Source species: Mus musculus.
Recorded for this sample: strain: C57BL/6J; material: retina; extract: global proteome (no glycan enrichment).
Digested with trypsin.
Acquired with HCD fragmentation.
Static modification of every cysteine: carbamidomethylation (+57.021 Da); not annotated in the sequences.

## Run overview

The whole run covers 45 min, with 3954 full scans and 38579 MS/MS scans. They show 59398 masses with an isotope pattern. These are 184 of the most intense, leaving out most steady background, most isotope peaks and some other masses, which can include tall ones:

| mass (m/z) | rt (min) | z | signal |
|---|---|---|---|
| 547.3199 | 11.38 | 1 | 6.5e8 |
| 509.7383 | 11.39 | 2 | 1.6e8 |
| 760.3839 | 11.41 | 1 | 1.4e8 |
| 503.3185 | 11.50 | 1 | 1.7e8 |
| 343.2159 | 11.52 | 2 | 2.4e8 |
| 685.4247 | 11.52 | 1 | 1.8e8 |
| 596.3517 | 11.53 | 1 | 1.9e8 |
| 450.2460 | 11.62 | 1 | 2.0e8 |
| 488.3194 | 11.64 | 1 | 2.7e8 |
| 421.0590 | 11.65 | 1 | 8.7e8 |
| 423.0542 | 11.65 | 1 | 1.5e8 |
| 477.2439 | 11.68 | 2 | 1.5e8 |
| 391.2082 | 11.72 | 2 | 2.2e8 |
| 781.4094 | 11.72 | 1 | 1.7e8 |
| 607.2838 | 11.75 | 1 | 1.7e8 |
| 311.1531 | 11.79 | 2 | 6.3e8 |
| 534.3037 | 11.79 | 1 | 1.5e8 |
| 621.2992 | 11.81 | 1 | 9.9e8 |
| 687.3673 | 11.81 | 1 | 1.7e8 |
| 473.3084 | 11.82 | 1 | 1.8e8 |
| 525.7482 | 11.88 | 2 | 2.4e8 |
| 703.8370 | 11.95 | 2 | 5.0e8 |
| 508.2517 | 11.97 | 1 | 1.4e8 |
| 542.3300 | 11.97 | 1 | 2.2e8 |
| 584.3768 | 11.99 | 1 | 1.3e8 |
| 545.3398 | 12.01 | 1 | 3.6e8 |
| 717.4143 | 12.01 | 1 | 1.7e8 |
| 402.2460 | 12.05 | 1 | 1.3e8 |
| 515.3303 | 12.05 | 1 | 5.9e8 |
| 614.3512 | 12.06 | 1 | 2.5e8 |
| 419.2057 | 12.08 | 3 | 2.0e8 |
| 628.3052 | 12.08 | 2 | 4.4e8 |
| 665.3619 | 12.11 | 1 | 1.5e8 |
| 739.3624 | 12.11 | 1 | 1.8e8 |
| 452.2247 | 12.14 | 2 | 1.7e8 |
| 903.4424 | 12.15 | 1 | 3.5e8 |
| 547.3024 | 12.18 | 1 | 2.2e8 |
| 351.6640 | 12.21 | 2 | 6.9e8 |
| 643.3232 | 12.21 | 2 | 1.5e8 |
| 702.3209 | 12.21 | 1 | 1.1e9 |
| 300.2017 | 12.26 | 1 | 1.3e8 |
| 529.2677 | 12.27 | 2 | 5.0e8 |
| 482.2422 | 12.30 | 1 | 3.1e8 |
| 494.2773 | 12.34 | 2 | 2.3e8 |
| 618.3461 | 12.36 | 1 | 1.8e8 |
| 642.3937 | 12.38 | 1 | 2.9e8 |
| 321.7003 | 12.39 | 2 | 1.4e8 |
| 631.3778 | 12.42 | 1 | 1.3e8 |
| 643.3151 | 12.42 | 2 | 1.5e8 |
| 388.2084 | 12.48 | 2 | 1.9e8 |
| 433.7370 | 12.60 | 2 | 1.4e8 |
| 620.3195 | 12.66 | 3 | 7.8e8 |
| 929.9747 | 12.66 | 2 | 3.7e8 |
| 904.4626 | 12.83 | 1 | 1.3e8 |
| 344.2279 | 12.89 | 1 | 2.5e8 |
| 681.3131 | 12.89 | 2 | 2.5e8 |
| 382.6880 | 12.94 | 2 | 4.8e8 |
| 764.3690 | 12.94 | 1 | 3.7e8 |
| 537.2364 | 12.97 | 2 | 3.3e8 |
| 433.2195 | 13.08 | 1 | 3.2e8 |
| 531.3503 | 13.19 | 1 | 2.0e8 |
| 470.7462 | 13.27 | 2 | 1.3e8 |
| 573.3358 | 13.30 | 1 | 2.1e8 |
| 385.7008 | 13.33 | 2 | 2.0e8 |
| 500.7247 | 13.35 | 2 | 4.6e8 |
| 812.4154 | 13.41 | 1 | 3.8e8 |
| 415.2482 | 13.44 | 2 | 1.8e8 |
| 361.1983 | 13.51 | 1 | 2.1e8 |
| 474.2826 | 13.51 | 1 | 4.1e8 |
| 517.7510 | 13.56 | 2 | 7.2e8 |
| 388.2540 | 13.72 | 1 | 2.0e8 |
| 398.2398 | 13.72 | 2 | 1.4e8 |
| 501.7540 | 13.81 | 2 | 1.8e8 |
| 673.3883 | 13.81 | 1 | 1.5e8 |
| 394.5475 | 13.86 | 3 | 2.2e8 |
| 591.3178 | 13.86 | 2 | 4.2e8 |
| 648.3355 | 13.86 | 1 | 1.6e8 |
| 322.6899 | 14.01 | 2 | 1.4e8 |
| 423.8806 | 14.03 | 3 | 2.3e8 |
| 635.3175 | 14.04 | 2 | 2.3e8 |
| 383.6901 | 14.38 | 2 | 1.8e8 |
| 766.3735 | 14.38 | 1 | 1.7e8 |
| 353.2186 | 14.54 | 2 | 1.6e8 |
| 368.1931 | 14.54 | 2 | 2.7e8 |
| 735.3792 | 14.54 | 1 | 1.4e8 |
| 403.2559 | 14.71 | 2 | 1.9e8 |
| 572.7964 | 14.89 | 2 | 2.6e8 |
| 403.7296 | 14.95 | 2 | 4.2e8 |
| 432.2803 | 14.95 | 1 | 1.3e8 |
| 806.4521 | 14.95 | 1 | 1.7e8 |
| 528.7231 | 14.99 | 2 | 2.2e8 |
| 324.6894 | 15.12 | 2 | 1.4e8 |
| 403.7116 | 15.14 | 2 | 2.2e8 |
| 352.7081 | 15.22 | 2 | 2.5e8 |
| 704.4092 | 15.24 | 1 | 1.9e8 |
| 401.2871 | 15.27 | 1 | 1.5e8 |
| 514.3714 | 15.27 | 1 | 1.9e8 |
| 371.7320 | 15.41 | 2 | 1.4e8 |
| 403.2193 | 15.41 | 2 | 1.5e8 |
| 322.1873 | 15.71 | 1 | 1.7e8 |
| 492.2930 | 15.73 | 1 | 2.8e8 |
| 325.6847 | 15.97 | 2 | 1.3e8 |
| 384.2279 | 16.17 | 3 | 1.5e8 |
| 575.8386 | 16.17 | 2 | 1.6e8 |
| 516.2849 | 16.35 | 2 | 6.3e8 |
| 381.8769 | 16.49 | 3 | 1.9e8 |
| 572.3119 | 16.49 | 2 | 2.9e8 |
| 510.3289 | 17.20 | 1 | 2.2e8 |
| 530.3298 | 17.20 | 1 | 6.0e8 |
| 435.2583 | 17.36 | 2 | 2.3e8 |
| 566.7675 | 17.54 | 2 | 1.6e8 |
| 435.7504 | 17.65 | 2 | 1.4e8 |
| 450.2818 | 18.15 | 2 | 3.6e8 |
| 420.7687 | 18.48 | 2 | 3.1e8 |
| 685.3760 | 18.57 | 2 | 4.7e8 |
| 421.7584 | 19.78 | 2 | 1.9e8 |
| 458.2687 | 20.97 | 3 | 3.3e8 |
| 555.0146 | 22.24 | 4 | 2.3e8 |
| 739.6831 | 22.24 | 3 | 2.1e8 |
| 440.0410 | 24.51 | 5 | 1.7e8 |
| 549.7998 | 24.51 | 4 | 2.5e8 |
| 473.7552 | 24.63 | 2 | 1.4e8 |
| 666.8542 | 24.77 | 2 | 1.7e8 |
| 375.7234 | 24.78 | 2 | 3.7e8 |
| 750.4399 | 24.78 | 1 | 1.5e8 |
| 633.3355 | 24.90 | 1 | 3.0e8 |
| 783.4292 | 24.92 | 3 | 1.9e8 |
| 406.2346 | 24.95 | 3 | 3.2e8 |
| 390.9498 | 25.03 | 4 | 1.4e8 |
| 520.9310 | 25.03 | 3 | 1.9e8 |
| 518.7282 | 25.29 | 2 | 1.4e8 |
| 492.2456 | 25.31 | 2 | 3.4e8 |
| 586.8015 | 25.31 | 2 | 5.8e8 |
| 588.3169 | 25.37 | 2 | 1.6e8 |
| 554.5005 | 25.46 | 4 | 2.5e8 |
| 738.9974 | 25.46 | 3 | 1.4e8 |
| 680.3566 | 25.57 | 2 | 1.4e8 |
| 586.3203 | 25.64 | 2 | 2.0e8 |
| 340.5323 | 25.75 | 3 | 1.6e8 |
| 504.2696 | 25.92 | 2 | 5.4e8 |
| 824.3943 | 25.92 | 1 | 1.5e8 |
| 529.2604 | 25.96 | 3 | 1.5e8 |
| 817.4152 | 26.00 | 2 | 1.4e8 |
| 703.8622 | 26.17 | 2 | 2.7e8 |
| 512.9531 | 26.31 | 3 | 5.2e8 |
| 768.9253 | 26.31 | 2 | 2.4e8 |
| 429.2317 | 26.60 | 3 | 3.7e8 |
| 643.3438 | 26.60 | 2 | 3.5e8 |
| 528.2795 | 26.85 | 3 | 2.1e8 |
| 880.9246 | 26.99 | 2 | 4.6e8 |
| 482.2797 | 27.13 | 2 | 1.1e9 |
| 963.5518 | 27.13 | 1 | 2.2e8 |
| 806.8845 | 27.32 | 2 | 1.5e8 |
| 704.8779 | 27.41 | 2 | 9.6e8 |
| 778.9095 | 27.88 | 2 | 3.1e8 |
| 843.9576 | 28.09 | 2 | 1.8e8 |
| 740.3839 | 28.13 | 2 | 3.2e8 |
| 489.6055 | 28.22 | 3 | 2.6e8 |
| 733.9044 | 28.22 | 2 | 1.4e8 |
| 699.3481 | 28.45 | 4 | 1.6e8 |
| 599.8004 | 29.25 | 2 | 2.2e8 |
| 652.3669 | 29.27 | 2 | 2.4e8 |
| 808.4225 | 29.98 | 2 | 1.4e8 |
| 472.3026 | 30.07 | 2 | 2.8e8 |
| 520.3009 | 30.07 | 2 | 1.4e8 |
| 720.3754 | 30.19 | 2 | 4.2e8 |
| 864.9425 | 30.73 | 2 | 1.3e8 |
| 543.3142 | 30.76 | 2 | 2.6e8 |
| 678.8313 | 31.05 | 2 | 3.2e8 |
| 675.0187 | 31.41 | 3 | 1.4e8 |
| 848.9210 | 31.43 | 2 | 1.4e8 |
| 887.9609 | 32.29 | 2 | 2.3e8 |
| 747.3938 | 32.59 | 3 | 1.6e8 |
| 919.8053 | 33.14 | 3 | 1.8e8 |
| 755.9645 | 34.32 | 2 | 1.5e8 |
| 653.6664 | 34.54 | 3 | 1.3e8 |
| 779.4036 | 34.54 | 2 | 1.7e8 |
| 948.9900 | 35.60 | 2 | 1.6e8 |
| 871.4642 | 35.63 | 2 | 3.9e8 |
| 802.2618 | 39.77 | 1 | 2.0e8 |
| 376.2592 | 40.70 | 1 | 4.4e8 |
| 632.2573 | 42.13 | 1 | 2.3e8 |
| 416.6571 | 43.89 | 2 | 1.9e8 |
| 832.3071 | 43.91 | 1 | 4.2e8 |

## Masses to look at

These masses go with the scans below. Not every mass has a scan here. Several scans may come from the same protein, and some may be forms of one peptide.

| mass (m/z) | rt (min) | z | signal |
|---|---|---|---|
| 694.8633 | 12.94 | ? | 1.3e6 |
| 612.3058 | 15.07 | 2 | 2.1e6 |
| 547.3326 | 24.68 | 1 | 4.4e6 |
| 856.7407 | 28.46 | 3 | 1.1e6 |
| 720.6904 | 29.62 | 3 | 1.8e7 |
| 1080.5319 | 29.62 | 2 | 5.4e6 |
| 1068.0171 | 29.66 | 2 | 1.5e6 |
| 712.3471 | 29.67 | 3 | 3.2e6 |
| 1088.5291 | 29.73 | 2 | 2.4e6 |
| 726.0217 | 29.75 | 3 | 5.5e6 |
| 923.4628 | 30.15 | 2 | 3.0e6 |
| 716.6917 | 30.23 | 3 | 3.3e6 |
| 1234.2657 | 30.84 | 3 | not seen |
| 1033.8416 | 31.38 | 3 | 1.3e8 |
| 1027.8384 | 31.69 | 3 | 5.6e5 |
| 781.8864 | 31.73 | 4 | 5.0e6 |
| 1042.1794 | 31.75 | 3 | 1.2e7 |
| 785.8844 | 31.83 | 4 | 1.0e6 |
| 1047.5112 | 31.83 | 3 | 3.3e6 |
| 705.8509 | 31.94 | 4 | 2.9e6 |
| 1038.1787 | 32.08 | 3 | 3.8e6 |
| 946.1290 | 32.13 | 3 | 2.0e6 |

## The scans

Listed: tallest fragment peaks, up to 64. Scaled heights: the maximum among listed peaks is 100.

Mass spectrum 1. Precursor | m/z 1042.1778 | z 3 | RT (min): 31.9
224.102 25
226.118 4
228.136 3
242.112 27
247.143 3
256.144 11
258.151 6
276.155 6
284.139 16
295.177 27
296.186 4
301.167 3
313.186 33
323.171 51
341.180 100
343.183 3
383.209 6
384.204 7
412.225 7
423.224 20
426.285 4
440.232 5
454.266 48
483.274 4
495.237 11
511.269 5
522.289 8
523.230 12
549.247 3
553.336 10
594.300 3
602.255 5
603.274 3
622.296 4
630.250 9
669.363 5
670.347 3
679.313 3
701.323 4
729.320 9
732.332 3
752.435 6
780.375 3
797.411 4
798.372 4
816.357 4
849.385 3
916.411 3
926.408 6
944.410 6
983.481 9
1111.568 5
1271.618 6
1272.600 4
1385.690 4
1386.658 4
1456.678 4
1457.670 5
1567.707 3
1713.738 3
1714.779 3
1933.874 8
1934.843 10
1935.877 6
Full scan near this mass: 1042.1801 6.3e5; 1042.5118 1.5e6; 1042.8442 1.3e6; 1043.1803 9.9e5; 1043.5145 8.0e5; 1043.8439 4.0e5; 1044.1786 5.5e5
Labelled peaks: 276.155 y2 +EK | 423.224 y3 +F | 522.289 y4 +V | 669.363 y5 +F | 797.411 y6 +Q | 983.481 y8 +GE | 1111.568 y9 +K | 1271.618 y10 +C | 1456.678 y12 +AN | 1933.874 y16 | 242.112 b3 +[Delta:H(2)C(2)]-AGS | 341.180 b4 +V | 454.266 b5 +L | 553.336 b6 +V | 752.435 b8 +QA | 1567.707 y13-NH3 | 224.102 b3-H2O | 323.171 b4-H2O | 313.186 a4 | 226.118 internal AGP | 247.143 internal FV | 256.144 internal PW-CO | 284.139 internal PW | 383.209 internal PWV | 440.232 internal GPWV | 732.332 internal PWVGYE | 1457.670 y12 13C
First choice: [Delta:H(2)C(2)]-AGSVLVQAGPWVGYEQANCKGEQFVFEK
P(correct): 90%
Next best: nothing close

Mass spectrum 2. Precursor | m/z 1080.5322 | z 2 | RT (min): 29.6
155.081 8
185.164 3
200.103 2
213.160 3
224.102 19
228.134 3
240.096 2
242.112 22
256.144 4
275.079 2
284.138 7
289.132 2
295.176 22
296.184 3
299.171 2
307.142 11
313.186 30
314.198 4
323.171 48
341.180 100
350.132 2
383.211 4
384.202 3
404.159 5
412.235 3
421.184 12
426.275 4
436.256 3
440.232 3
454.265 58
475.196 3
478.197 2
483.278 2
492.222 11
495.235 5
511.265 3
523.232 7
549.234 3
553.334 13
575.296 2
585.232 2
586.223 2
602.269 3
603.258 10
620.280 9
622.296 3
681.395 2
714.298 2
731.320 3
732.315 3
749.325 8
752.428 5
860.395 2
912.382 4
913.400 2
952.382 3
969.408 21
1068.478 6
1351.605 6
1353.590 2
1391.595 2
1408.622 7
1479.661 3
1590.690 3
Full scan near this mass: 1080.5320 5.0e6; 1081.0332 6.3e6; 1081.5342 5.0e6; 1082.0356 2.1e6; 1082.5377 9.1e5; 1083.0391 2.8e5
Relative to scan 1, this peptide measures about 964.46 Da lighter. Shared peaks include that scan's b3, b4, b5, b6 and b8. Moved by the same mass: scan 1's y12 to 492.222 (y4 here), y16 to 969.408 (y8 here).
Labelled peaks: 307.142 y2 +CK | 421.184 y3 +N | 492.222 y4 +A | 620.280 y5 +Q | 749.325 y6 +E | 912.382 y7 +Y | 969.408 y8 +G | 1068.478 y9 +V | 1351.605 y11 +PW | 1408.622 y12 +G | 1479.661 y13 +A | 155.081 b2 +[Delta:H(2)C(2)]-AG | 242.112 b3 +S | 341.180 b4 +V | 454.265 b5 +L | 553.334 b6 +V | 681.395 b7 +Q | 752.428 b8 +A | 289.132 y2-H2O | 404.159 y3-NH3 | 475.196 y4-NH3 | 603.258 y5-NH3 | 731.320 y6-H2O | 952.382 y8-NH3 | 1391.595 y12-NH3 | 1590.690 y14-NH3 | 224.102 b3-H2O | 323.171 b4-H2O | 436.256 b5-H2O | 313.186 a4 | 185.164 internal VL-CO | 200.103 internal QA | 213.160 internal VL | 228.134 internal VQ | 256.144 internal PW-CO | 275.079 internal NC | 284.138 internal PW | 299.171 internal VQA | 350.132 internal GYE
First choice: [Delta:H(2)C(2)]-AGSVLVQAGPWVGYEQANCK
P(correct): 90%
Next best: nothing close

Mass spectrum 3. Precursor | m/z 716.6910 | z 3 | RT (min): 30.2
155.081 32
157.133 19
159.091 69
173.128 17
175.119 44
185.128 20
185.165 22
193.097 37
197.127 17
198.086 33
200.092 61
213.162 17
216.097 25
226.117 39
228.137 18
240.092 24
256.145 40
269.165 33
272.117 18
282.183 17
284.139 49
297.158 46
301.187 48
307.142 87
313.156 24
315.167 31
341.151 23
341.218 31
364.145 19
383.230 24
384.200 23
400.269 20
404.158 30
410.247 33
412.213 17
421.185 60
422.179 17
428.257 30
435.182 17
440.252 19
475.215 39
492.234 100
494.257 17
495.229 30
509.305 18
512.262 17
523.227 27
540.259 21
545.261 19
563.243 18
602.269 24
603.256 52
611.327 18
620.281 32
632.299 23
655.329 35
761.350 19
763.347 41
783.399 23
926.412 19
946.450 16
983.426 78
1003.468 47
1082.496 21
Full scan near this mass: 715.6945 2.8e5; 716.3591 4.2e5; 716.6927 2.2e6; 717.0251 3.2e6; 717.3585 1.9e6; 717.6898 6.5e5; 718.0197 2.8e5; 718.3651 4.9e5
Compared with scan 2, this peptide measures about 12.00 Da lighter. Recurring here: scan 2's y2, y3 and y5.
Labelled peaks: 307.142 y2 +CK | 421.185 y3 +N | 620.281 y5 +QA | 763.347 y6 +E[Methyl] | 926.412 y7 +Y | 983.426 y8 +G | 1082.496 y9 +V | 216.097 b3 +AGS | 315.167 b4 +V | 428.257 b5 +L | 404.158 y3-NH3 | 603.256 y5-NH3 | 198.086 b3-H2O | 297.158 b4-H2O | 410.247 b5-H2O | 509.305 b6-H2O | 226.117 internal AGP | 341.218 internal LVQ | 159.091 W immonium
First choice: AGSVLVQAGPWVGYE[Methyl]QANCK
P(correct): 90%
Next best: nothing close

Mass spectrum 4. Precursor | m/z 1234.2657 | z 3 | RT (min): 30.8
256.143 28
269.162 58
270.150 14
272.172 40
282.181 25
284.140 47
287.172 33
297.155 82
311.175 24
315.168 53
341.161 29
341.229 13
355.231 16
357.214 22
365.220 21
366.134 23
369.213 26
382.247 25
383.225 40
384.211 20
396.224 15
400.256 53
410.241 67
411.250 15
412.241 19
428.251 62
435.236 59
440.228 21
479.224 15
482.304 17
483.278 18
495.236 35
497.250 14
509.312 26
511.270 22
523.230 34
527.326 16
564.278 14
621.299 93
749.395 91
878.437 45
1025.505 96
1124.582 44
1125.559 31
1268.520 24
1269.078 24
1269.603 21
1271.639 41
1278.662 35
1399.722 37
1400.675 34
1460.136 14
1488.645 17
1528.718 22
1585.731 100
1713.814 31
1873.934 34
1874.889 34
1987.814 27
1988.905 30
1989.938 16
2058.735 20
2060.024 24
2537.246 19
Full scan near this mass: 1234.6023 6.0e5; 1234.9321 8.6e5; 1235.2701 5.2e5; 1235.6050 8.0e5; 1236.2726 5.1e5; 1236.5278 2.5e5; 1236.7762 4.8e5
Labelled peaks: 272.172 y2 +PR | 435.236 y3 +Y | 564.278 y4 +E | 621.299 y5 +G | 749.395 y6 +K | 878.437 y7 +E | 1025.505 y8 +F | 1124.582 y9 +V | 1271.639 y10 +F | 315.168 b4 | 428.251 b5 +L | 297.155 b4-H2O | 410.241 b5-H2O | 509.312 b6-H2O | 287.172 a4 | 400.256 a5 | 256.143 internal PW-CO | 284.140 internal PW | 341.161 internal GPW | 357.214 internal GSVL | 440.228 internal GPWV
First choice: AGSVLVQAGPWVGYEQANCKGEQFVFEKGEYPR
P(correct): 90%
Next best: nothing close

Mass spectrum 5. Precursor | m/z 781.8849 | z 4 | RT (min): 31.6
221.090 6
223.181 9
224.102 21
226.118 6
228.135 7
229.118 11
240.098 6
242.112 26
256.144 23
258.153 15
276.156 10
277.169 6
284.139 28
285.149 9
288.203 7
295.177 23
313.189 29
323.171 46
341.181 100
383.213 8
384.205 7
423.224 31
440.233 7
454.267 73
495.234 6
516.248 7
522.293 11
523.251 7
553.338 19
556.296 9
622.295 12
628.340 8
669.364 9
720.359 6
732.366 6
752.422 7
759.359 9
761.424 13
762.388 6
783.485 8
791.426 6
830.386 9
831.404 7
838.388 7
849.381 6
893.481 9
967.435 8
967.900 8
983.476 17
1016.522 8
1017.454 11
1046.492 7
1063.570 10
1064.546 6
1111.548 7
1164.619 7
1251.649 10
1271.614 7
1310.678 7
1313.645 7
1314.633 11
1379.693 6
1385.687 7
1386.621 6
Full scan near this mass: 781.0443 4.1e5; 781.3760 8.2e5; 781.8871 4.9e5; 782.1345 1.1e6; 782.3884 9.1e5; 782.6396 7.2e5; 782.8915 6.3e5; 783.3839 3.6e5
Labelled peaks: 276.156 y2 +EK | 423.224 y3 +F | 522.293 y4 +V | 669.364 y5 +F | 983.476 y8 +GEQ | 556.296 y9 2+ +K | 1271.614 y10 +C | 967.435 y16 2+ | 242.112 b3 +[Delta:H(2)C(2)]-AGS | 341.181 b4 +V | 454.267 b5 +L | 553.338 b6 +V | 752.422 b8 +QA | 224.102 b3-H2O | 323.171 b4-H2O | 791.426 b9-H2O | 313.189 a4 | 221.090 internal GY | 226.118 internal AGP | 228.135 internal VQ | 256.144 internal PW-CO | 284.139 internal PW | 440.233 internal GPWV
First choice: [Delta:H(2)C(2)]-AGSVLVQAGPWVGYEQANCKGEQFVFEK
P(correct): 40%
Next best: nothing close

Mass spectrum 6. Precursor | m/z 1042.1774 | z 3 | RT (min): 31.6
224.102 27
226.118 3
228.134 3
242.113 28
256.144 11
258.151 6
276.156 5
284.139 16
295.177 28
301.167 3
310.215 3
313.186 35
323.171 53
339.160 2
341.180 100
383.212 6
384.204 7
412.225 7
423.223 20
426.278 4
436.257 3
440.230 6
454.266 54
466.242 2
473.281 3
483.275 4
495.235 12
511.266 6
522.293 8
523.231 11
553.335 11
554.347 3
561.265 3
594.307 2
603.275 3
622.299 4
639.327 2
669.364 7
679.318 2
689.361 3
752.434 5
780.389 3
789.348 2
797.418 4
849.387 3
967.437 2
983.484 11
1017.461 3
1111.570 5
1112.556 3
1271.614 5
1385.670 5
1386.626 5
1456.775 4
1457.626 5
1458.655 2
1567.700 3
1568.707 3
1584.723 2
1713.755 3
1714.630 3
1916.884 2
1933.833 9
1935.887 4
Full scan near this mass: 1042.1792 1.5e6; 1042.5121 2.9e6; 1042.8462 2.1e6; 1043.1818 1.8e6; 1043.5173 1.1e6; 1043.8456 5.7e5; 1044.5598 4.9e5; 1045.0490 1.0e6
Same precursor as scan 1 and at about the same time. Shared peaks include scan 1's y2, y3, y4, y5, y6, y8, y9 and y10.
Labelled peaks: 276.156 y2 +EK | 423.223 y3 +F | 522.293 y4 +V | 669.364 y5 +F | 797.418 y6 +Q | 983.484 y8 +GE | 1111.570 y9 +K | 1271.614 y10 +C | 1385.670 y11 +N | 1584.723 y13 +QA | 967.437 y16 2+ +GYE | 242.113 b3 +[Delta:H(2)C(2)]-AGS | 341.180 b4 +V | 454.266 b5 +L | 553.335 b6 +V | 752.434 b8 +QA | 780.389 y6-NH3 | 1567.700 y13-NH3 | 1916.884 y16-NH3 | 224.102 b3-H2O | 323.171 b4-H2O | 436.257 b5-H2O | 313.186 a4 | 226.118 internal AGP | 228.134 internal VQ | 256.144 internal PW-CO | 284.139 internal PW | 440.230 internal GPWV | 1568.707 y13-NH3 13C
First choice: [Delta:H(2)C(2)]-AGSVLVQAGPWVGYEQANCKGEQFVFEK
P(correct): 90%
Next best: nothing close

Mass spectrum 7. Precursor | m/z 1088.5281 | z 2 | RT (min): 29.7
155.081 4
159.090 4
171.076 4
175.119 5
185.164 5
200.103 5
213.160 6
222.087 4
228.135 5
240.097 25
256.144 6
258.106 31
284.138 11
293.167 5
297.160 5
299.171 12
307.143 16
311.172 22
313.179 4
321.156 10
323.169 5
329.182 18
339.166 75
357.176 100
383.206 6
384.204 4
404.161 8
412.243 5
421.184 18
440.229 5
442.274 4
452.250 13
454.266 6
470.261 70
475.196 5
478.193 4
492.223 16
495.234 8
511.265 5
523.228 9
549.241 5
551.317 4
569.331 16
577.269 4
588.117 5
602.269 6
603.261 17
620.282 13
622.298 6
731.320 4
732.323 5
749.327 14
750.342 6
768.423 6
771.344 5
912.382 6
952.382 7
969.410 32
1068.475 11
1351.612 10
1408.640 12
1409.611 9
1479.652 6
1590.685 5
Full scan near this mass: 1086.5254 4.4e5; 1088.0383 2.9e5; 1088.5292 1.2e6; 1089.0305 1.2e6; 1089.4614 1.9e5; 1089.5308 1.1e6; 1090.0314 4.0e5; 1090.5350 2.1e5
Relative to scan 2, the neutral mass is about 15.99 Da heavier. Recurring here: scan 2's y5, y6, y7, y8, y9, y11, y12 and y13. Shifted by that mass: that scan's b2 to 171.076, b3 to 258.106, b4 to 357.176, b5 to 470.261, b6 to 569.331.
Labelled peaks: 307.143 y2 +CK | 421.184 y3 +N | 492.223 y4 +A | 620.282 y5 +Q | 749.327 y6 +E | 912.382 y7 +Y | 969.410 y8 +G | 1068.475 y9 +V | 1351.612 y11 +PW | 1408.640 y12 +G | 1479.652 y13 +A | 171.076 b2 +[Acetyl]-AG | 258.106 b3 +S | 357.176 b4 +V | 470.261 b5 +L | 569.331 b6 +V | 768.423 b8 +QA | 404.161 y3-NH3 | 475.196 y4-NH3 | 603.261 y5-NH3 | 731.320 y6-H2O | 952.382 y8-NH3 | 1590.685 y14-NH3 | 240.097 b3-H2O | 339.166 b4-H2O | 452.250 b5-H2O | 551.317 b6-H2O | 329.182 a4 | 155.081 internal GP | 185.164 internal VL-CO | 200.103 internal QA | 213.160 internal VL | 228.135 internal VQ | 256.144 internal PW-CO | 284.138 internal PW | 299.171 internal VQA | 383.206 internal PWV | 440.229 internal GPWV | 478.193 internal GYEQ | 159.090 W immonium
First choice: [Acetyl]-AGSVLVQAGPWVGYEQANCK
P(correct): 90%
Next best: nothing close

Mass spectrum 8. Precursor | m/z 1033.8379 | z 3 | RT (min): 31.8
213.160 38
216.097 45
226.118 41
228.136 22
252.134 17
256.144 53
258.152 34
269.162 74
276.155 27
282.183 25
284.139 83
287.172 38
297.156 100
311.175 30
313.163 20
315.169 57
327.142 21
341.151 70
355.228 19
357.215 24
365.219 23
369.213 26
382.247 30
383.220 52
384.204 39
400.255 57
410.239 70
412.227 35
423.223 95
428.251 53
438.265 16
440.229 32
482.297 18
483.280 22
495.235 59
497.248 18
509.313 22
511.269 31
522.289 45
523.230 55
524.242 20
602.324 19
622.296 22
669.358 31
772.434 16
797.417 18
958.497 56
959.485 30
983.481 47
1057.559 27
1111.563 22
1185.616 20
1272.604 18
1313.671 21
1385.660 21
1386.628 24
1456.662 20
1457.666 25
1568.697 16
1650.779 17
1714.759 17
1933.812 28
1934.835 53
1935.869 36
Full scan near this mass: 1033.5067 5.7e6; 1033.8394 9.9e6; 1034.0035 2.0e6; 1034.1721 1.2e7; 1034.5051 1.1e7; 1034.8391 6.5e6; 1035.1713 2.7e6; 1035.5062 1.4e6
Relative to scan 6, this peptide measures about 25.02 Da lighter. The peaks in common include that scan's y2, y3, y4, y5, y6, y8 and y9.
Labelled peaks: 276.155 y2 +EK | 423.223 y3 +F | 522.289 y4 +V | 669.358 y5 +F | 797.417 y6 +Q | 983.481 y8 +GE | 1111.563 y9 +K | 1386.628 y11 +N[Deamidated]C | 1457.666 y12 +A | 1714.759 y14 +EQ | 1934.835 y16 +GY | 216.097 b3 +AGS | 315.169 b4 +V | 428.251 b5 +L | 1568.697 y13-NH3 | 297.156 b4-H2O | 410.239 b5-H2O | 509.313 b6-H2O | 287.172 a4 | 400.255 a5 | 226.118 internal AGP | 357.215 internal GSVL | 440.229 internal GPWV
First choice: AGSVLVQAGPWVGYEQAN[Deamidated]CKGEQFVFEK
P(correct): 90%
Next best: nothing close

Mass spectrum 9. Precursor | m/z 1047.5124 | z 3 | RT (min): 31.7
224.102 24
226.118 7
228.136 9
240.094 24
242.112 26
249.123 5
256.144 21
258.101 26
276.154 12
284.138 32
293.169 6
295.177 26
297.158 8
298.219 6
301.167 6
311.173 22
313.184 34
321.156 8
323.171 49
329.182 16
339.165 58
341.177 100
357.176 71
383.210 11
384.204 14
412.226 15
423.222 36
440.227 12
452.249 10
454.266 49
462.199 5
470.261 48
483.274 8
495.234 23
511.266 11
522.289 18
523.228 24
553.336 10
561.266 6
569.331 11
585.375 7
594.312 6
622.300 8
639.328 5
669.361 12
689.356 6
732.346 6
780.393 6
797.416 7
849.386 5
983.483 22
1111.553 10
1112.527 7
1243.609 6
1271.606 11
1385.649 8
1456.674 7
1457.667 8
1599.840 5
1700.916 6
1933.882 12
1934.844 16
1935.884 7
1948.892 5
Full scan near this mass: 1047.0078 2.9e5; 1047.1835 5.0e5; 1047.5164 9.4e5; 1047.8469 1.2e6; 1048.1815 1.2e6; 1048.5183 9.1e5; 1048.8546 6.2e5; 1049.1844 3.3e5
Labelled peaks: 276.154 y2 +EK | 423.222 y3 +F | 522.289 y4 +V | 669.361 y5 +F | 797.416 y6 +Q | 983.483 y8 +GE | 1271.606 y10 +CK | 1385.649 y11 +N | 1456.674 y12 +A | 1933.882 y16 | 357.176 b4 | 470.261 b5 +L | 569.331 b6 +V | 780.393 y6-NH3 | 240.094 b3-H2O | 339.165 b4-H2O | 452.249 b5-H2O | 329.182 a4 | 226.118 internal AGP | 383.210 internal PWV | 440.227 internal GPWV | 462.199 internal GEQF | 1457.667 y12 13C
First choice: [Acetyl]-AGSVLVQAGPWVGYEQANCKGEQFVFEK
P(correct): 40%
Next best: nothing close

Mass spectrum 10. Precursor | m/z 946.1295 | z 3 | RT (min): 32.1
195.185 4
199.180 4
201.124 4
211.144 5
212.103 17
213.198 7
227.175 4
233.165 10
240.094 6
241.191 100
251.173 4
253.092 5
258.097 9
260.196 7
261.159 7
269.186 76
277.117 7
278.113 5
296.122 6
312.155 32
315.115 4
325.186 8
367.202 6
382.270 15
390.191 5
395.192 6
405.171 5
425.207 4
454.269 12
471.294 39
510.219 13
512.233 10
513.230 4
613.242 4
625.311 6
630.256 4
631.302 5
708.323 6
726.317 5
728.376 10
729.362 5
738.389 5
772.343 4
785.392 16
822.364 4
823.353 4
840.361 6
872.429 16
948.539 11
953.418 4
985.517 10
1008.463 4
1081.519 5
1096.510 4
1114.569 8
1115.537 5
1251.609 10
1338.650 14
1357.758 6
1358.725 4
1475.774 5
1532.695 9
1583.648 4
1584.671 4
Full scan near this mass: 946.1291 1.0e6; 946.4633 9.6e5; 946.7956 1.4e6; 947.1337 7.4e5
Labelled peaks: 260.196 y2 +LK | 471.294 y4 +PN | 728.376 y6 +PC | 785.392 y7 +G | 872.429 y8 +S | 985.517 y9 +L | 1114.569 y10 +E | 1251.609 y11 +H | 1338.650 y12 +S | 269.186 b2 +[Acetyl]-II | 382.270 b3 +I | 454.269 y4-NH3 | 729.362 y13-H2O 2+ | 251.173 b2-H2O | 241.191 a2 | 199.180 internal II-CO | 201.124 internal LS | 212.103 internal PN | 227.175 internal II | 233.165 internal IF-CO | 261.159 internal IF | 277.117 internal FE | 315.115 internal GPC | 325.186 internal PNL
First choice: [Acetyl]-IIIFEQENFQGHSHELSGPCPNLK
P(correct): 40%
Next best: nothing close

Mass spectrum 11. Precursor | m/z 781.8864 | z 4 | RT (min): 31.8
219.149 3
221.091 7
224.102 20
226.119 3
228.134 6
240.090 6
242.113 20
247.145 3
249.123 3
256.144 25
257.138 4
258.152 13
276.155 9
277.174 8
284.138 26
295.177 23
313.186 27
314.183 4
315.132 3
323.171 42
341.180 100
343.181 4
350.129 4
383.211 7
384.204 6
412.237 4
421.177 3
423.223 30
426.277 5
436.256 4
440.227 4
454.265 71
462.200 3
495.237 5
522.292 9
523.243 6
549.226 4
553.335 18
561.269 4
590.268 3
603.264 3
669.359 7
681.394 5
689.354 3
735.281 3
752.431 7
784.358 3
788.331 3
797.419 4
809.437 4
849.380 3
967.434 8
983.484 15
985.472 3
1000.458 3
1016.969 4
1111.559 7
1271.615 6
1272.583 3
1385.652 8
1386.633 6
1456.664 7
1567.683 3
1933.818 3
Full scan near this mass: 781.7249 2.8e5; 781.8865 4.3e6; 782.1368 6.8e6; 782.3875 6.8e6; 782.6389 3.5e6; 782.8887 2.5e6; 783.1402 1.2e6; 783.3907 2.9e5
Same neutral mass as scan 1, in a different charge state and at about the same time. Shared peaks include scan 1's y3, y4, y5, y6, y8, y9, y10 and y12.
Labelled peaks: 276.155 y2 +EK | 423.223 y3 +F | 522.292 y4 +V | 669.359 y5 +F | 797.419 y6 +Q | 983.484 y8 +GE | 1111.559 y9 +K | 1271.615 y10 +C | 1385.652 y11 +N | 1456.664 y12 +A | 967.434 y16 2+ | 1016.969 y17 2+ +V | 242.113 b3 +[Delta:H(2)C(2)]-AGS | 341.180 b4 +V | 454.265 b5 +L | 553.335 b6 +V | 681.394 b7 +Q | 752.431 b8 +A | 809.437 b9 +G | 784.358 y13-NH3 2+ | 224.102 b3-H2O | 323.171 b4-H2O | 436.256 b5-H2O | 313.186 a4 | 219.149 internal FV-CO | 221.091 internal GY | 226.119 internal AGP | 228.134 internal VQ | 247.145 internal FV | 256.144 internal PW-CO | 284.138 internal PW | 440.227 internal GPWV | 462.200 internal GEQF
First choice: [Delta:H(2)C(2)]-AGSVLVQAGPWVGYEQANCKGEQFVFEK
P(correct): 90%
Next best: nothing close

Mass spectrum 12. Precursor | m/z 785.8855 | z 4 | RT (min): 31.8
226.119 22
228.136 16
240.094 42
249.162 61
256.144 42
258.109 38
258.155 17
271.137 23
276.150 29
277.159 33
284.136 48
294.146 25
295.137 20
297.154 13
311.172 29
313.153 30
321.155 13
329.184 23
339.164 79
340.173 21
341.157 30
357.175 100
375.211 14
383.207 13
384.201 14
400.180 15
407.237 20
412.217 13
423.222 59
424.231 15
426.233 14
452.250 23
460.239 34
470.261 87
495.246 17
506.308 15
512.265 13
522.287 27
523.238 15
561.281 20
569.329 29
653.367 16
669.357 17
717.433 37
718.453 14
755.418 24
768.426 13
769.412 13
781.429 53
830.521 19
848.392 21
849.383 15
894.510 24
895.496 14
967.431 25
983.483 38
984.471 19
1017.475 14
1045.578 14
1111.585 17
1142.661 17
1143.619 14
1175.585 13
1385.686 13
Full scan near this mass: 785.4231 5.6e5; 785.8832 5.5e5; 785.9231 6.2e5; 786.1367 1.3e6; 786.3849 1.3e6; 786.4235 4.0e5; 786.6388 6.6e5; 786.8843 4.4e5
Labelled peaks: 423.222 y3 +FEK | 522.287 y4 +V | 669.357 y5 +F | 983.483 y8 +GEQ | 1111.585 y9 +K | 967.431 y16 2+ | 258.109 b3 +[Acetyl]-AGS | 357.175 b4 +V | 470.261 b5 +L | 569.329 b6 +V | 768.426 b8 +QA | 848.392 y14-H2O 2+ | 240.094 b3-H2O | 339.164 b4-H2O | 452.250 b5-H2O | 329.184 a4 | 226.119 internal AGP | 383.207 internal PWV
First choice: [Acetyl]-AGSVLVQAGPWVGYEQANCKGEQFVFEK
P(correct): 40%
Next best: nothing close

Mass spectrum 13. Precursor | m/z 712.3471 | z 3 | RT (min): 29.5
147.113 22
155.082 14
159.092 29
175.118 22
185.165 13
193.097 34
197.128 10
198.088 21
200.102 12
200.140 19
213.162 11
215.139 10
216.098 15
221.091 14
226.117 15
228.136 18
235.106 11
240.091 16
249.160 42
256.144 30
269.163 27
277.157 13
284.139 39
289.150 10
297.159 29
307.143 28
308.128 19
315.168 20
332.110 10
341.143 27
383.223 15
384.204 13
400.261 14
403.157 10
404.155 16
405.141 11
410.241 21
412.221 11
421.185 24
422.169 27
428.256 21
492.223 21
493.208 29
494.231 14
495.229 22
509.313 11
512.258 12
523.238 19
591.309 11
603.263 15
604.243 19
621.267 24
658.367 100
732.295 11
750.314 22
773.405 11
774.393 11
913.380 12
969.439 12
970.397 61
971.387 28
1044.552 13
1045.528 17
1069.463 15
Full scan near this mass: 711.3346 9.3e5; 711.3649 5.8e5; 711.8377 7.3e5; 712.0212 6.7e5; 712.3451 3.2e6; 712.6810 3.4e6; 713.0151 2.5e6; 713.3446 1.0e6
Against scan 8, this peptide measures about 964.47 Da lighter. The peaks in common include scan 8's b3, b4 and b5.
Labelled peaks: 147.113 y1 +K | 307.143 y2 +C | 422.169 y3 +N[Deamidated] | 493.208 y4 +A | 621.267 y5 +Q | 750.314 y6 +E | 913.380 y7 +Y | 970.397 y8 +G | 1069.463 y9 +V | 216.098 b3 +AGS | 315.168 b4 +V | 428.256 b5 +L | 405.141 y3-NH3 | 604.243 y5-NH3 | 732.295 y6-H2O | 198.088 b3-H2O | 297.159 b4-H2O | 410.241 b5-H2O | 509.313 b6-H2O | 226.117 internal AGP | 159.092 W immonium
First choice: AGSVLVQAGPWVGYEQAN[Deamidated]CK
P(correct): 90%
Next best: AGSVLVQAGPWVGYEQ[Deamidated]ANCK, 10%

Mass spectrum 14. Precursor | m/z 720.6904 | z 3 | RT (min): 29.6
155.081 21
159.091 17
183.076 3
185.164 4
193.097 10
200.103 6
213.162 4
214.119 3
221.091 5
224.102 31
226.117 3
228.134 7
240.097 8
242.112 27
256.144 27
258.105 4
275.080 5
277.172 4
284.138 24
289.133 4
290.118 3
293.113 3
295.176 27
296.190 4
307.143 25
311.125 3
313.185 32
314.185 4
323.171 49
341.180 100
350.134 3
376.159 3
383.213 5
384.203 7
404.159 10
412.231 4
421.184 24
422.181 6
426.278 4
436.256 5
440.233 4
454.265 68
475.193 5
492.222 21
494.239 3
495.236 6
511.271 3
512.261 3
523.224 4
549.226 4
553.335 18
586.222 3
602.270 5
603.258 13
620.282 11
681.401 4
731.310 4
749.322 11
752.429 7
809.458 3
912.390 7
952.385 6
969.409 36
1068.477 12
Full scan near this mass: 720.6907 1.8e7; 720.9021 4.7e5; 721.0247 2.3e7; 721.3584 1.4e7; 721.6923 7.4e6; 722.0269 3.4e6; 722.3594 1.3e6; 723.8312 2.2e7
The same neutral mass as scan 2, at another charge and at about the same time. The peaks in common include that scan's y2, y3, y4, y5, y6, y7, y8 and y9.
Labelled peaks: 307.143 y2 +CK | 421.184 y3 +N | 492.222 y4 +A | 620.282 y5 +Q | 749.322 y6 +E | 912.390 y7 +Y | 969.409 y8 +G | 1068.477 y9 +V | 155.081 b2 +[Delta:H(2)C(2)]-AG | 242.112 b3 +S | 341.180 b4 +V | 454.265 b5 +L | 553.335 b6 +V | 681.401 b7 +Q | 752.429 b8 +A | 809.458 b9 +G | 289.133 y2-H2O | 290.118 y2-NH3 | 404.159 y3-NH3 | 475.193 y4-NH3 | 603.258 y5-NH3 | 731.310 y6-H2O | 952.385 y8-NH3 | 224.102 b3-H2O | 323.171 b4-H2O | 436.256 b5-H2O | 214.119 a3 | 313.185 a4 | 185.164 internal VL-CO | 193.097 internal GY-CO | 200.103 internal QA | 213.162 internal VL | 221.091 internal GY | 226.117 internal AGP | 228.134 internal VQ | 256.144 internal PW-CO | 275.080 internal NC | 284.138 internal PW | 293.113 internal YE | 350.134 internal GYE | 159.091 W immonium
First choice: [Delta:H(2)C(2)]-AGSVLVQAGPWVGYEQANCK
P(correct): 90%
Next best: nothing close

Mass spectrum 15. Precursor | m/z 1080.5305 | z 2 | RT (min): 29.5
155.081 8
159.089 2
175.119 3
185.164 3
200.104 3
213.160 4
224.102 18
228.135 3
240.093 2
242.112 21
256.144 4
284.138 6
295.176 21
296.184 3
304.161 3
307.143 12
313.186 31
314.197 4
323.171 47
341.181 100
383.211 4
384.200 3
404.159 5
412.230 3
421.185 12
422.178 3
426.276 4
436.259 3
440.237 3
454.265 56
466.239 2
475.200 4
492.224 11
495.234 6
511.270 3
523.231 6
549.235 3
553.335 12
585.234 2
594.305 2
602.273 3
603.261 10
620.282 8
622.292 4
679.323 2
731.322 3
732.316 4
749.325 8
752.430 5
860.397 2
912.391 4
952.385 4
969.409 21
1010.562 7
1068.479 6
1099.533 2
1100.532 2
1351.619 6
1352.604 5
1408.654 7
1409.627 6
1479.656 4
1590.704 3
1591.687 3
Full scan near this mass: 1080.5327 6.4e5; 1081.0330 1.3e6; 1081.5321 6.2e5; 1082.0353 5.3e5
The same neutral mass as scan 14, at another charge and at about the same time. The peaks in common include scan 14's y2, y3, y4, y5, y6, y7, y8 and y9.
Labelled peaks: 307.143 y2 +CK | 421.185 y3 +N | 492.224 y4 +A | 620.282 y5 +Q | 749.325 y6 +E | 912.391 y7 +Y | 969.409 y8 +G | 1068.479 y9 +V | 1351.619 y11 +PW | 1479.656 y13 +AG | 155.081 b2 +[Delta:H(2)C(2)]-AG | 242.112 b3 +S | 341.181 b4 +V | 454.265 b5 +L | 553.335 b6 +V | 752.430 b8 +QA | 404.159 y3-NH3 | 475.200 y4-NH3 | 603.261 y5-NH3 | 731.322 y6-H2O | 952.385 y8-NH3 | 1590.704 y14-NH3 | 224.102 b3-H2O | 323.171 b4-H2O | 436.259 b5-H2O | 313.186 a4 | 185.164 internal VL-CO | 200.104 internal QA | 213.160 internal VL | 228.135 internal VQ | 256.144 internal PW-CO | 284.138 internal PW | 159.089 W immonium
First choice: [Delta:H(2)C(2)]-AGSVLVQAGPWVGYEQANCK
P(correct): 90%
Next best: nothing close

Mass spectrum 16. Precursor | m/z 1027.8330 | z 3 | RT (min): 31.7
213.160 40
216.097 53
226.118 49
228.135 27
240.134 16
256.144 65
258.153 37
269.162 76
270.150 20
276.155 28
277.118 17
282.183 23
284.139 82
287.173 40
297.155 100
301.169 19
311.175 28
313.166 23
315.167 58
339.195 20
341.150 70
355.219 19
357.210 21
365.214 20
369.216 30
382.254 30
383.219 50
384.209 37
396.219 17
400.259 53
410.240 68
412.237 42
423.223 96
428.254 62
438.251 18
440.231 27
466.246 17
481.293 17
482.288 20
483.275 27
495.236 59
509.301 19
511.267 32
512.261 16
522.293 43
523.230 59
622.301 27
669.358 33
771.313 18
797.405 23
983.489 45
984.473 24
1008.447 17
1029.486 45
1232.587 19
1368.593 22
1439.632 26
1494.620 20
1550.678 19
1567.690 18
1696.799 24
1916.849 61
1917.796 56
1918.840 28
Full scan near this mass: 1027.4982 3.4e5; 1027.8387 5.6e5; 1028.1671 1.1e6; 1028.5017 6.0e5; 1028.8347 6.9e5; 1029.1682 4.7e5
Labelled peaks: 276.155 y2 +EK | 423.223 y3 +F | 522.293 y4 +V | 669.358 y5 +F | 797.405 y6 +Q | 983.489 y8 +GE | 1567.690 y13 | 1916.849 y16 +GYE | 1008.447 y17 2+ +V | 216.097 b3 +AGS | 315.167 b4 +V | 428.254 b5 +L | 1550.678 y13-NH3 | 297.155 b4-H2O | 410.240 b5-H2O | 509.301 b6-H2O | 1696.799 b17-NH3 | 287.173 a4 | 226.118 internal AGP | 357.210 internal GSVL | 440.231 internal GPWV
First choice: AGSVLVQAGPWVGYEQAN[Ammonia-loss]CKGEQFVFEK
P(correct): 25%
Next best: AGSVLVQAGPWVGYEQ[Ammonia-loss]ANCKGEQFVFEK, 15%

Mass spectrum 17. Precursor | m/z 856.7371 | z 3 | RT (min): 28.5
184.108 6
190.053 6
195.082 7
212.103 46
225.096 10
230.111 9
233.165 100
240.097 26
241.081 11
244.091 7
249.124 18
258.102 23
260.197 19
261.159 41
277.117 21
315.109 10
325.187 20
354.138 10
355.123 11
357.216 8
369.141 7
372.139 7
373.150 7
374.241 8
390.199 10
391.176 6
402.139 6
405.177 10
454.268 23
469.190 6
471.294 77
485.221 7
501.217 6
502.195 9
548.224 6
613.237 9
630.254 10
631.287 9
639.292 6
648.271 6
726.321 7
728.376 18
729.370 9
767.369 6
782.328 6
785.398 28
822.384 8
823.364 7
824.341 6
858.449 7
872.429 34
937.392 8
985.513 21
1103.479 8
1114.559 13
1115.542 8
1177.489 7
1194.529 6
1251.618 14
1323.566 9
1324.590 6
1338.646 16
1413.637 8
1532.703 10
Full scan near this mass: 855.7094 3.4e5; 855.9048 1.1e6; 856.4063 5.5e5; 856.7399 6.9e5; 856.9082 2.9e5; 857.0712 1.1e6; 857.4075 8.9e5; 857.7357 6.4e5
Labelled peaks: 260.197 y2 +LK | 374.241 y3 +N | 471.294 y4 +P | 728.376 y6 +PC | 785.398 y7 +G | 872.429 y8 +S | 985.513 y9 +L | 1114.559 y10 +E | 1251.618 y11 +H | 1338.646 y12 +S | 1532.703 y14 +GH | 261.159 b2 +IF | 390.199 b3 +E | 357.216 y3-NH3 | 454.268 y4-NH3 | 822.384 y15-NH3 2+ | 233.165 a2 | 184.108 internal PN-CO | 212.103 internal PN | 225.096 internal HS | 244.091 internal EN | 249.124 internal FE-CO | 277.117 internal FE | 315.109 internal GPC | 325.187 internal PNL | 354.138 internal SHE | 405.177 internal FEQ | 469.190 internal PCPN | 485.221 internal CPNL
First choice: IFEQENFQGHSHELSGPCPNLK
P(correct): 99%
Next best: nothing close

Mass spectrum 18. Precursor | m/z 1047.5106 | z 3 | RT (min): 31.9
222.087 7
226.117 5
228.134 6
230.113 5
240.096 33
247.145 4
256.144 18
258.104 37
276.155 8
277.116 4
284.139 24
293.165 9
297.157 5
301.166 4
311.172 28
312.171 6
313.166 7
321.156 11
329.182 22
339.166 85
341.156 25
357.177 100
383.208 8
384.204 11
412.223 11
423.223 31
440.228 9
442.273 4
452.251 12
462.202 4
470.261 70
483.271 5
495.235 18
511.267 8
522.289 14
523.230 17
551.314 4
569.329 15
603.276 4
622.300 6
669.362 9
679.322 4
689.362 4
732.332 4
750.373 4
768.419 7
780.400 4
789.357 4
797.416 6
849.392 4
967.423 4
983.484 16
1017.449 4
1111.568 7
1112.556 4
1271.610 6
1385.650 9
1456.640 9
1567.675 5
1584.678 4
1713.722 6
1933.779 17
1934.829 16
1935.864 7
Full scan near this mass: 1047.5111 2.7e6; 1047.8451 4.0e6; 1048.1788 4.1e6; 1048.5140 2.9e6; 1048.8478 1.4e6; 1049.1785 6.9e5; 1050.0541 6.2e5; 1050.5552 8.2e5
Compared with scan 7, the neutral mass is about 964.47 Da heavier. Shared peaks include that scan's b3, b4, b5, b6 and b8. Moved by the same mass: that scan's y2 to 1271.610 (y10 here), y3 to 1385.650 (y11 here).
Labelled peaks: 276.155 y2 +EK | 423.223 y3 +F | 522.289 y4 +V | 669.362 y5 +F | 797.416 y6 +Q | 983.484 y8 +GE | 1111.568 y9 +K | 1271.610 y10 +C | 1385.650 y11 +N | 258.104 b3 +[Acetyl]-AGS | 357.177 b4 +V | 470.261 b5 +L | 569.329 b6 +V | 768.419 b8 +QA | 780.400 y6-NH3 | 240.096 b3-H2O | 339.166 b4-H2O | 452.251 b5-H2O | 551.314 b6-H2O | 230.113 a3 | 329.182 a4 | 226.117 internal AGP | 228.134 internal VQ | 247.145 internal FV | 256.144 internal PW-CO | 277.116 internal FE | 284.139 internal PW | 383.208 internal PWV | 440.228 internal GPWV | 732.332 internal PWVGYE
First choice: [Acetyl]-AGSVLVQAGPWVGYEQANCKGEQFVFEK
P(correct): 90%
Next best: nothing close

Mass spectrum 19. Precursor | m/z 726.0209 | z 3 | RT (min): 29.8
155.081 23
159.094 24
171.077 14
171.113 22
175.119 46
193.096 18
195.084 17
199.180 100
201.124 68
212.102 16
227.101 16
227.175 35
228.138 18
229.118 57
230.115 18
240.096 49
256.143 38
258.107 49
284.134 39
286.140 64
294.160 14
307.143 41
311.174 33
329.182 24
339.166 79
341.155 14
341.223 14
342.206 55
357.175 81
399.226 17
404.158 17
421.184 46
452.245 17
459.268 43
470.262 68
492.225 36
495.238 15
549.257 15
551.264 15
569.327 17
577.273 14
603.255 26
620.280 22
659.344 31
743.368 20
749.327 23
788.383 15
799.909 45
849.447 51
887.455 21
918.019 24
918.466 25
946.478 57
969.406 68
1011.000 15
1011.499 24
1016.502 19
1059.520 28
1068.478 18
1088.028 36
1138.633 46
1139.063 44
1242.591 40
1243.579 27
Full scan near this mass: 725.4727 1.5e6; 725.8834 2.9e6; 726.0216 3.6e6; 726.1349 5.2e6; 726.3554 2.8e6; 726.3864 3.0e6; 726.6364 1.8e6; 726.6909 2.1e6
The same neutral mass as scan 7, at another charge and at about the same time. The peaks in common include that scan's b6, y2, y3, y4, y5, y6, y8 and y9.
Labelled peaks: 307.143 y2 +CK | 421.184 y3 +N | 492.225 y4 +A | 620.280 y5 +Q | 749.327 y6 +E | 969.406 y8 +GY | 1068.478 y9 +V | 171.077 b2 +[Acetyl]-AG | 258.107 b3 +S | 357.175 b4 +V | 470.262 b5 +L | 569.327 b6 +V | 404.158 y3-NH3 | 603.255 y5-NH3 | 240.096 b3-H2O | 339.166 b4-H2O | 452.245 b5-H2O | 230.115 a3 | 329.182 a4 | 159.094 W immonium
First choice: [Acetyl]-AGSVLVQAGPWVGYEQANCK
P(correct): 90%
Next best: nothing close

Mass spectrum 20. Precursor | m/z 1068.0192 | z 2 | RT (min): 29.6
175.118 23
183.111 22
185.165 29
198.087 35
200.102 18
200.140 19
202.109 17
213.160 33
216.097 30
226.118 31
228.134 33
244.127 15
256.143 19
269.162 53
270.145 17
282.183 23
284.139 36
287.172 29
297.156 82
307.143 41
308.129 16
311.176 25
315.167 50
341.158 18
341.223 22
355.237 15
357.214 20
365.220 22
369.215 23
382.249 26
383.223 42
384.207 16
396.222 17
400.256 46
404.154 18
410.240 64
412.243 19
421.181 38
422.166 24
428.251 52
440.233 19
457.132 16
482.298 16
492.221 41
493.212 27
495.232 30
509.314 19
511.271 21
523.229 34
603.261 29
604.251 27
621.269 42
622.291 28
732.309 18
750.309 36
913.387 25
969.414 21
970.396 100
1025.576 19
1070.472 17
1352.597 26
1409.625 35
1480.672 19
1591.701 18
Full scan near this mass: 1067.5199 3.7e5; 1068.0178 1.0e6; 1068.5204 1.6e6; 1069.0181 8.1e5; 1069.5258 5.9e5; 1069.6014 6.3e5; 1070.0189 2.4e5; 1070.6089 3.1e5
Same neutral mass as scan 13, at another charge and at about the same time. Recurring here: scan 13's b5, y2, y3, y4, y5, y6, y7 and y8.
Labelled peaks: 307.143 y2 +CK | 422.166 y3 +N[Deamidated] | 493.212 y4 +A | 621.269 y5 +Q | 750.309 y6 +E | 913.387 y7 +Y | 970.396 y8 +G | 1352.597 y11 +PWV | 1409.625 y12 +G | 1480.672 y13 +A | 216.097 b3 +AGS | 315.167 b4 +V | 428.251 b5 +L | 604.251 y5-NH3 | 732.309 y6-H2O | 1591.701 y14-NH3 | 198.087 b3-H2O | 297.156 b4-H2O | 410.240 b5-H2O | 509.314 b6-H2O | 287.172 a4 | 400.256 a5 | 185.165 internal VL-CO | 200.102 internal QA | 200.140 internal VQ-CO | 213.160 internal VL | 226.118 internal AGP | 228.134 internal VQ | 256.143 internal PW-CO | 284.139 internal PW | 357.214 internal GSVL | 440.233 internal GPWV
First choice: AGSVLVQAGPWVGYEQAN[Deamidated]CK
P(correct): 55%
Next best: AGSVLVQAGPWVGYEQ[Deamidated]ANCK, 40%

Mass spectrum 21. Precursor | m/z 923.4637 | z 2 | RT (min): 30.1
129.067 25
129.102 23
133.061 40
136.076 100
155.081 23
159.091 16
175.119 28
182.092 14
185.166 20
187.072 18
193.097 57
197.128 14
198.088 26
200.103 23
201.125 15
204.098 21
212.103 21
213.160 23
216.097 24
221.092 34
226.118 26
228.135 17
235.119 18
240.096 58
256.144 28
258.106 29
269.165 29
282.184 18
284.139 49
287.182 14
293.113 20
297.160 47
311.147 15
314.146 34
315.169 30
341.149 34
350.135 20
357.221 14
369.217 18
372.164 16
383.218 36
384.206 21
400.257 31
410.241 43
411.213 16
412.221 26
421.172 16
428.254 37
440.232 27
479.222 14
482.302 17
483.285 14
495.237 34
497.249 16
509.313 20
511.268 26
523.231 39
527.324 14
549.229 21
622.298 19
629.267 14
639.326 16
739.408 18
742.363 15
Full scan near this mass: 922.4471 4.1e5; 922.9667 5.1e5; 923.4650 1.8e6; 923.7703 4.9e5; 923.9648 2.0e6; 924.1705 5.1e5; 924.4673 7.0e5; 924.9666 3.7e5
Compared with scan 13, this peptide measures about 289.11 Da lighter. Shared peaks include scan 13's b3, b4 and b5. Shifted by that mass: that scan's y3 to 133.061 (y1 here), y4 to 204.098 (y2 here).
Labelled peaks: 133.061 y1 +N | 204.098 y2 +A | 129.067 b2 +AG | 216.097 b3 +S | 315.169 b4 +V | 428.254 b5 +L | 527.324 b6 +V | 187.072 y2-NH3 | 314.146 y3-H2O | 198.088 b3-H2O | 297.160 b4-H2O | 410.241 b5-H2O | 509.313 b6-H2O | 400.257 a5 | 226.118 internal AGP | 350.135 internal GYE | 421.172 internal YEQ | 440.232 internal GPWV | 136.076 Y immonium | 159.091 W immonium
First choice: AGSVLVQAGPWVGYEQAN
P(correct): 70%
Next best: nothing close

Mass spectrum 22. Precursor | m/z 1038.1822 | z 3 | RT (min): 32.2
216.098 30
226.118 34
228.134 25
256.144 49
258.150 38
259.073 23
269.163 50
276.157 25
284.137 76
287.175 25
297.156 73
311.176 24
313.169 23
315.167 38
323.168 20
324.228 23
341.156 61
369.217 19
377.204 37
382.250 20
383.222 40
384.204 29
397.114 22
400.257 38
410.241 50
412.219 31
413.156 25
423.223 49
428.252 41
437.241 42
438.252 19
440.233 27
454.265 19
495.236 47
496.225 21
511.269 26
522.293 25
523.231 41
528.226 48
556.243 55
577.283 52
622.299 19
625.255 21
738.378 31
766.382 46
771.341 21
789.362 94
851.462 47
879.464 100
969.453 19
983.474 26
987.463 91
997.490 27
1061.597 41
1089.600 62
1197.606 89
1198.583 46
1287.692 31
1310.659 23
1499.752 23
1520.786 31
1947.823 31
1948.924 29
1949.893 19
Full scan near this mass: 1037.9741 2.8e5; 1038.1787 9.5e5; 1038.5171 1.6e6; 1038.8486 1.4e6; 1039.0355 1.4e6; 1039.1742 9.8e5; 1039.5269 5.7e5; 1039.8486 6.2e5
Labelled peaks: 276.157 y2 +EK | 423.223 y3 +F | 522.293 y4 +V | 997.490 y8 | 216.098 b3 +AGS | 315.167 b4 +V | 428.252 b5 +L | 297.156 b4-H2O | 410.241 b5-H2O | 400.257 a5
First choice: AGSVLVQAGPWVGYEQANCKGE[Methyl]QFVFEK
P(correct): 15%
Next best: AGSVLVQAGPWVGYE[Methyl]QANCKGEQFVFEK, 15%

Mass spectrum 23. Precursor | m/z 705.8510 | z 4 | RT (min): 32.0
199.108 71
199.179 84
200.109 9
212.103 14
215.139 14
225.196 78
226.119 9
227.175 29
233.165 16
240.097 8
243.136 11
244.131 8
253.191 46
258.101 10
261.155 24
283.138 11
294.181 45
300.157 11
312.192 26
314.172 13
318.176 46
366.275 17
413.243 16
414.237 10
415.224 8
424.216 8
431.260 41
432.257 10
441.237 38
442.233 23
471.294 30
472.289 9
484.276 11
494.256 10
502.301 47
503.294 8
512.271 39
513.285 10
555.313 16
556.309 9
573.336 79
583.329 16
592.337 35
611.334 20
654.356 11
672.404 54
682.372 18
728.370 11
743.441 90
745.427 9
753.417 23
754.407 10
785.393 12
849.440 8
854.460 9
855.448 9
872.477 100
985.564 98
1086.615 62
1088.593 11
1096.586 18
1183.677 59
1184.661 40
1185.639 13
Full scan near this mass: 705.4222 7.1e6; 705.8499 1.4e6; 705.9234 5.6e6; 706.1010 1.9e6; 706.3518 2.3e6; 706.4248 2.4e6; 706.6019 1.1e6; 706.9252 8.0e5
Labelled peaks: 471.294 y4 | 728.370 y6 +PC | 785.393 y7 +G | 253.191 b2 +[Delta:H(2)C(2)]-II | 366.275 b3 +I | 753.417 b6-NH3 | 225.196 a2
First choice: [Delta:H(2)C(2)]-IIIFEQENFQGHSHELSGPCPNLK
P(correct): 30%
Next best: nothing close

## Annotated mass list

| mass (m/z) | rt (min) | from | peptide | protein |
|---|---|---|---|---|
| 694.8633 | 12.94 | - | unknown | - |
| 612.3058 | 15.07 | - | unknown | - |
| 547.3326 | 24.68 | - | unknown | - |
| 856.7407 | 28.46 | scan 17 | IFEQENFQGHSHELSGPCPNLK | Crybb2 |
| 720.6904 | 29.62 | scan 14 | [Delta:H(2)C(2)]-AGSVLVQAGPWVGYEQANCK | Crybb2 |
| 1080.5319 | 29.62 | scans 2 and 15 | [Delta:H(2)C(2)]-AGSVLVQAGPWVGYEQANCK | Crybb2 |
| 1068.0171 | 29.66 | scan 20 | AGSVLVQAGPWVGYEQAN[Deamidated]CK (site uncertain) | Crybb2 |
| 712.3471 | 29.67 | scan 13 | AGSVLVQAGPWVGYEQAN[Deamidated]CK (site uncertain) | Crybb2 |
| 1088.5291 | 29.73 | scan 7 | [Acetyl]-AGSVLVQAGPWVGYEQANCK | Crybb2 |
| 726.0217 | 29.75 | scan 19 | [Acetyl]-AGSVLVQAGPWVGYEQANCK | Crybb2 |
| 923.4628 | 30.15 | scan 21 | AGSVLVQAGPWVGYEQAN (uncertain) | Crybb2, if the peptide is right |
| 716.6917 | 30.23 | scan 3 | AGSVLVQAGPWVGYE[Methyl]QANCK | Crybb2 |
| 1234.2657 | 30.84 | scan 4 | AGSVLVQAGPWVGYEQANCKGEQFVFEKGEYPR | Crybb2 |
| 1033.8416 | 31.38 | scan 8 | AGSVLVQAGPWVGYEQAN[Deamidated]CKGEQFVFEK | Crybb2 |
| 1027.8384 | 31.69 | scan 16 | AGSVLVQAGPWVGYEQAN[Ammonia-loss]CKGEQFVFEK (only a guess) | Crybb2, if the peptide is right |
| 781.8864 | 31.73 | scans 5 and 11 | [Delta:H(2)C(2)]-AGSVLVQAGPWVGYEQANCKGEQFVFEK | Crybb2 |
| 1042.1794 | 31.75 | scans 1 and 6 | [Delta:H(2)C(2)]-AGSVLVQAGPWVGYEQANCKGEQFVFEK | Crybb2 |
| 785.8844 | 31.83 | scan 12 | [Acetyl]-AGSVLVQAGPWVGYEQANCKGEQFVFEK (only a guess) | Crybb2, if the peptide is right |
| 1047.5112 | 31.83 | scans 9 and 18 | [Acetyl]-AGSVLVQAGPWVGYEQANCKGEQFVFEK | Crybb2 |
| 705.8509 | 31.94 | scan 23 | [Delta:H(2)C(2)]-IIIFEQENFQGHSHELSGPCPNLK (only a guess) | Crybb2, if the peptide is right |
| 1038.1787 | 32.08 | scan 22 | AGSVLVQAGPWVGYEQANCKGE[Methyl]QFVFEK (only a guess) | Crybb2, if the peptide is right |
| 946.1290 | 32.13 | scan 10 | [Acetyl]-IIIFEQENFQGHSHELSGPCPNLK (only a guess) | Crybb2, if the peptide is right |

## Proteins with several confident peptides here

- Scans 1, 2, 3, 4, 6, 7, 8, 11, 13, 14, 15, 17, 18, 19 and 20: 4 peptides of Beta-crystallin B2 (Crybb2, P62696). These scans cover residues 21-42 and 49-81 of its 205 residues. Scans 5, 9, 10, 12, 16, 21, 22 and 23 may belong here too.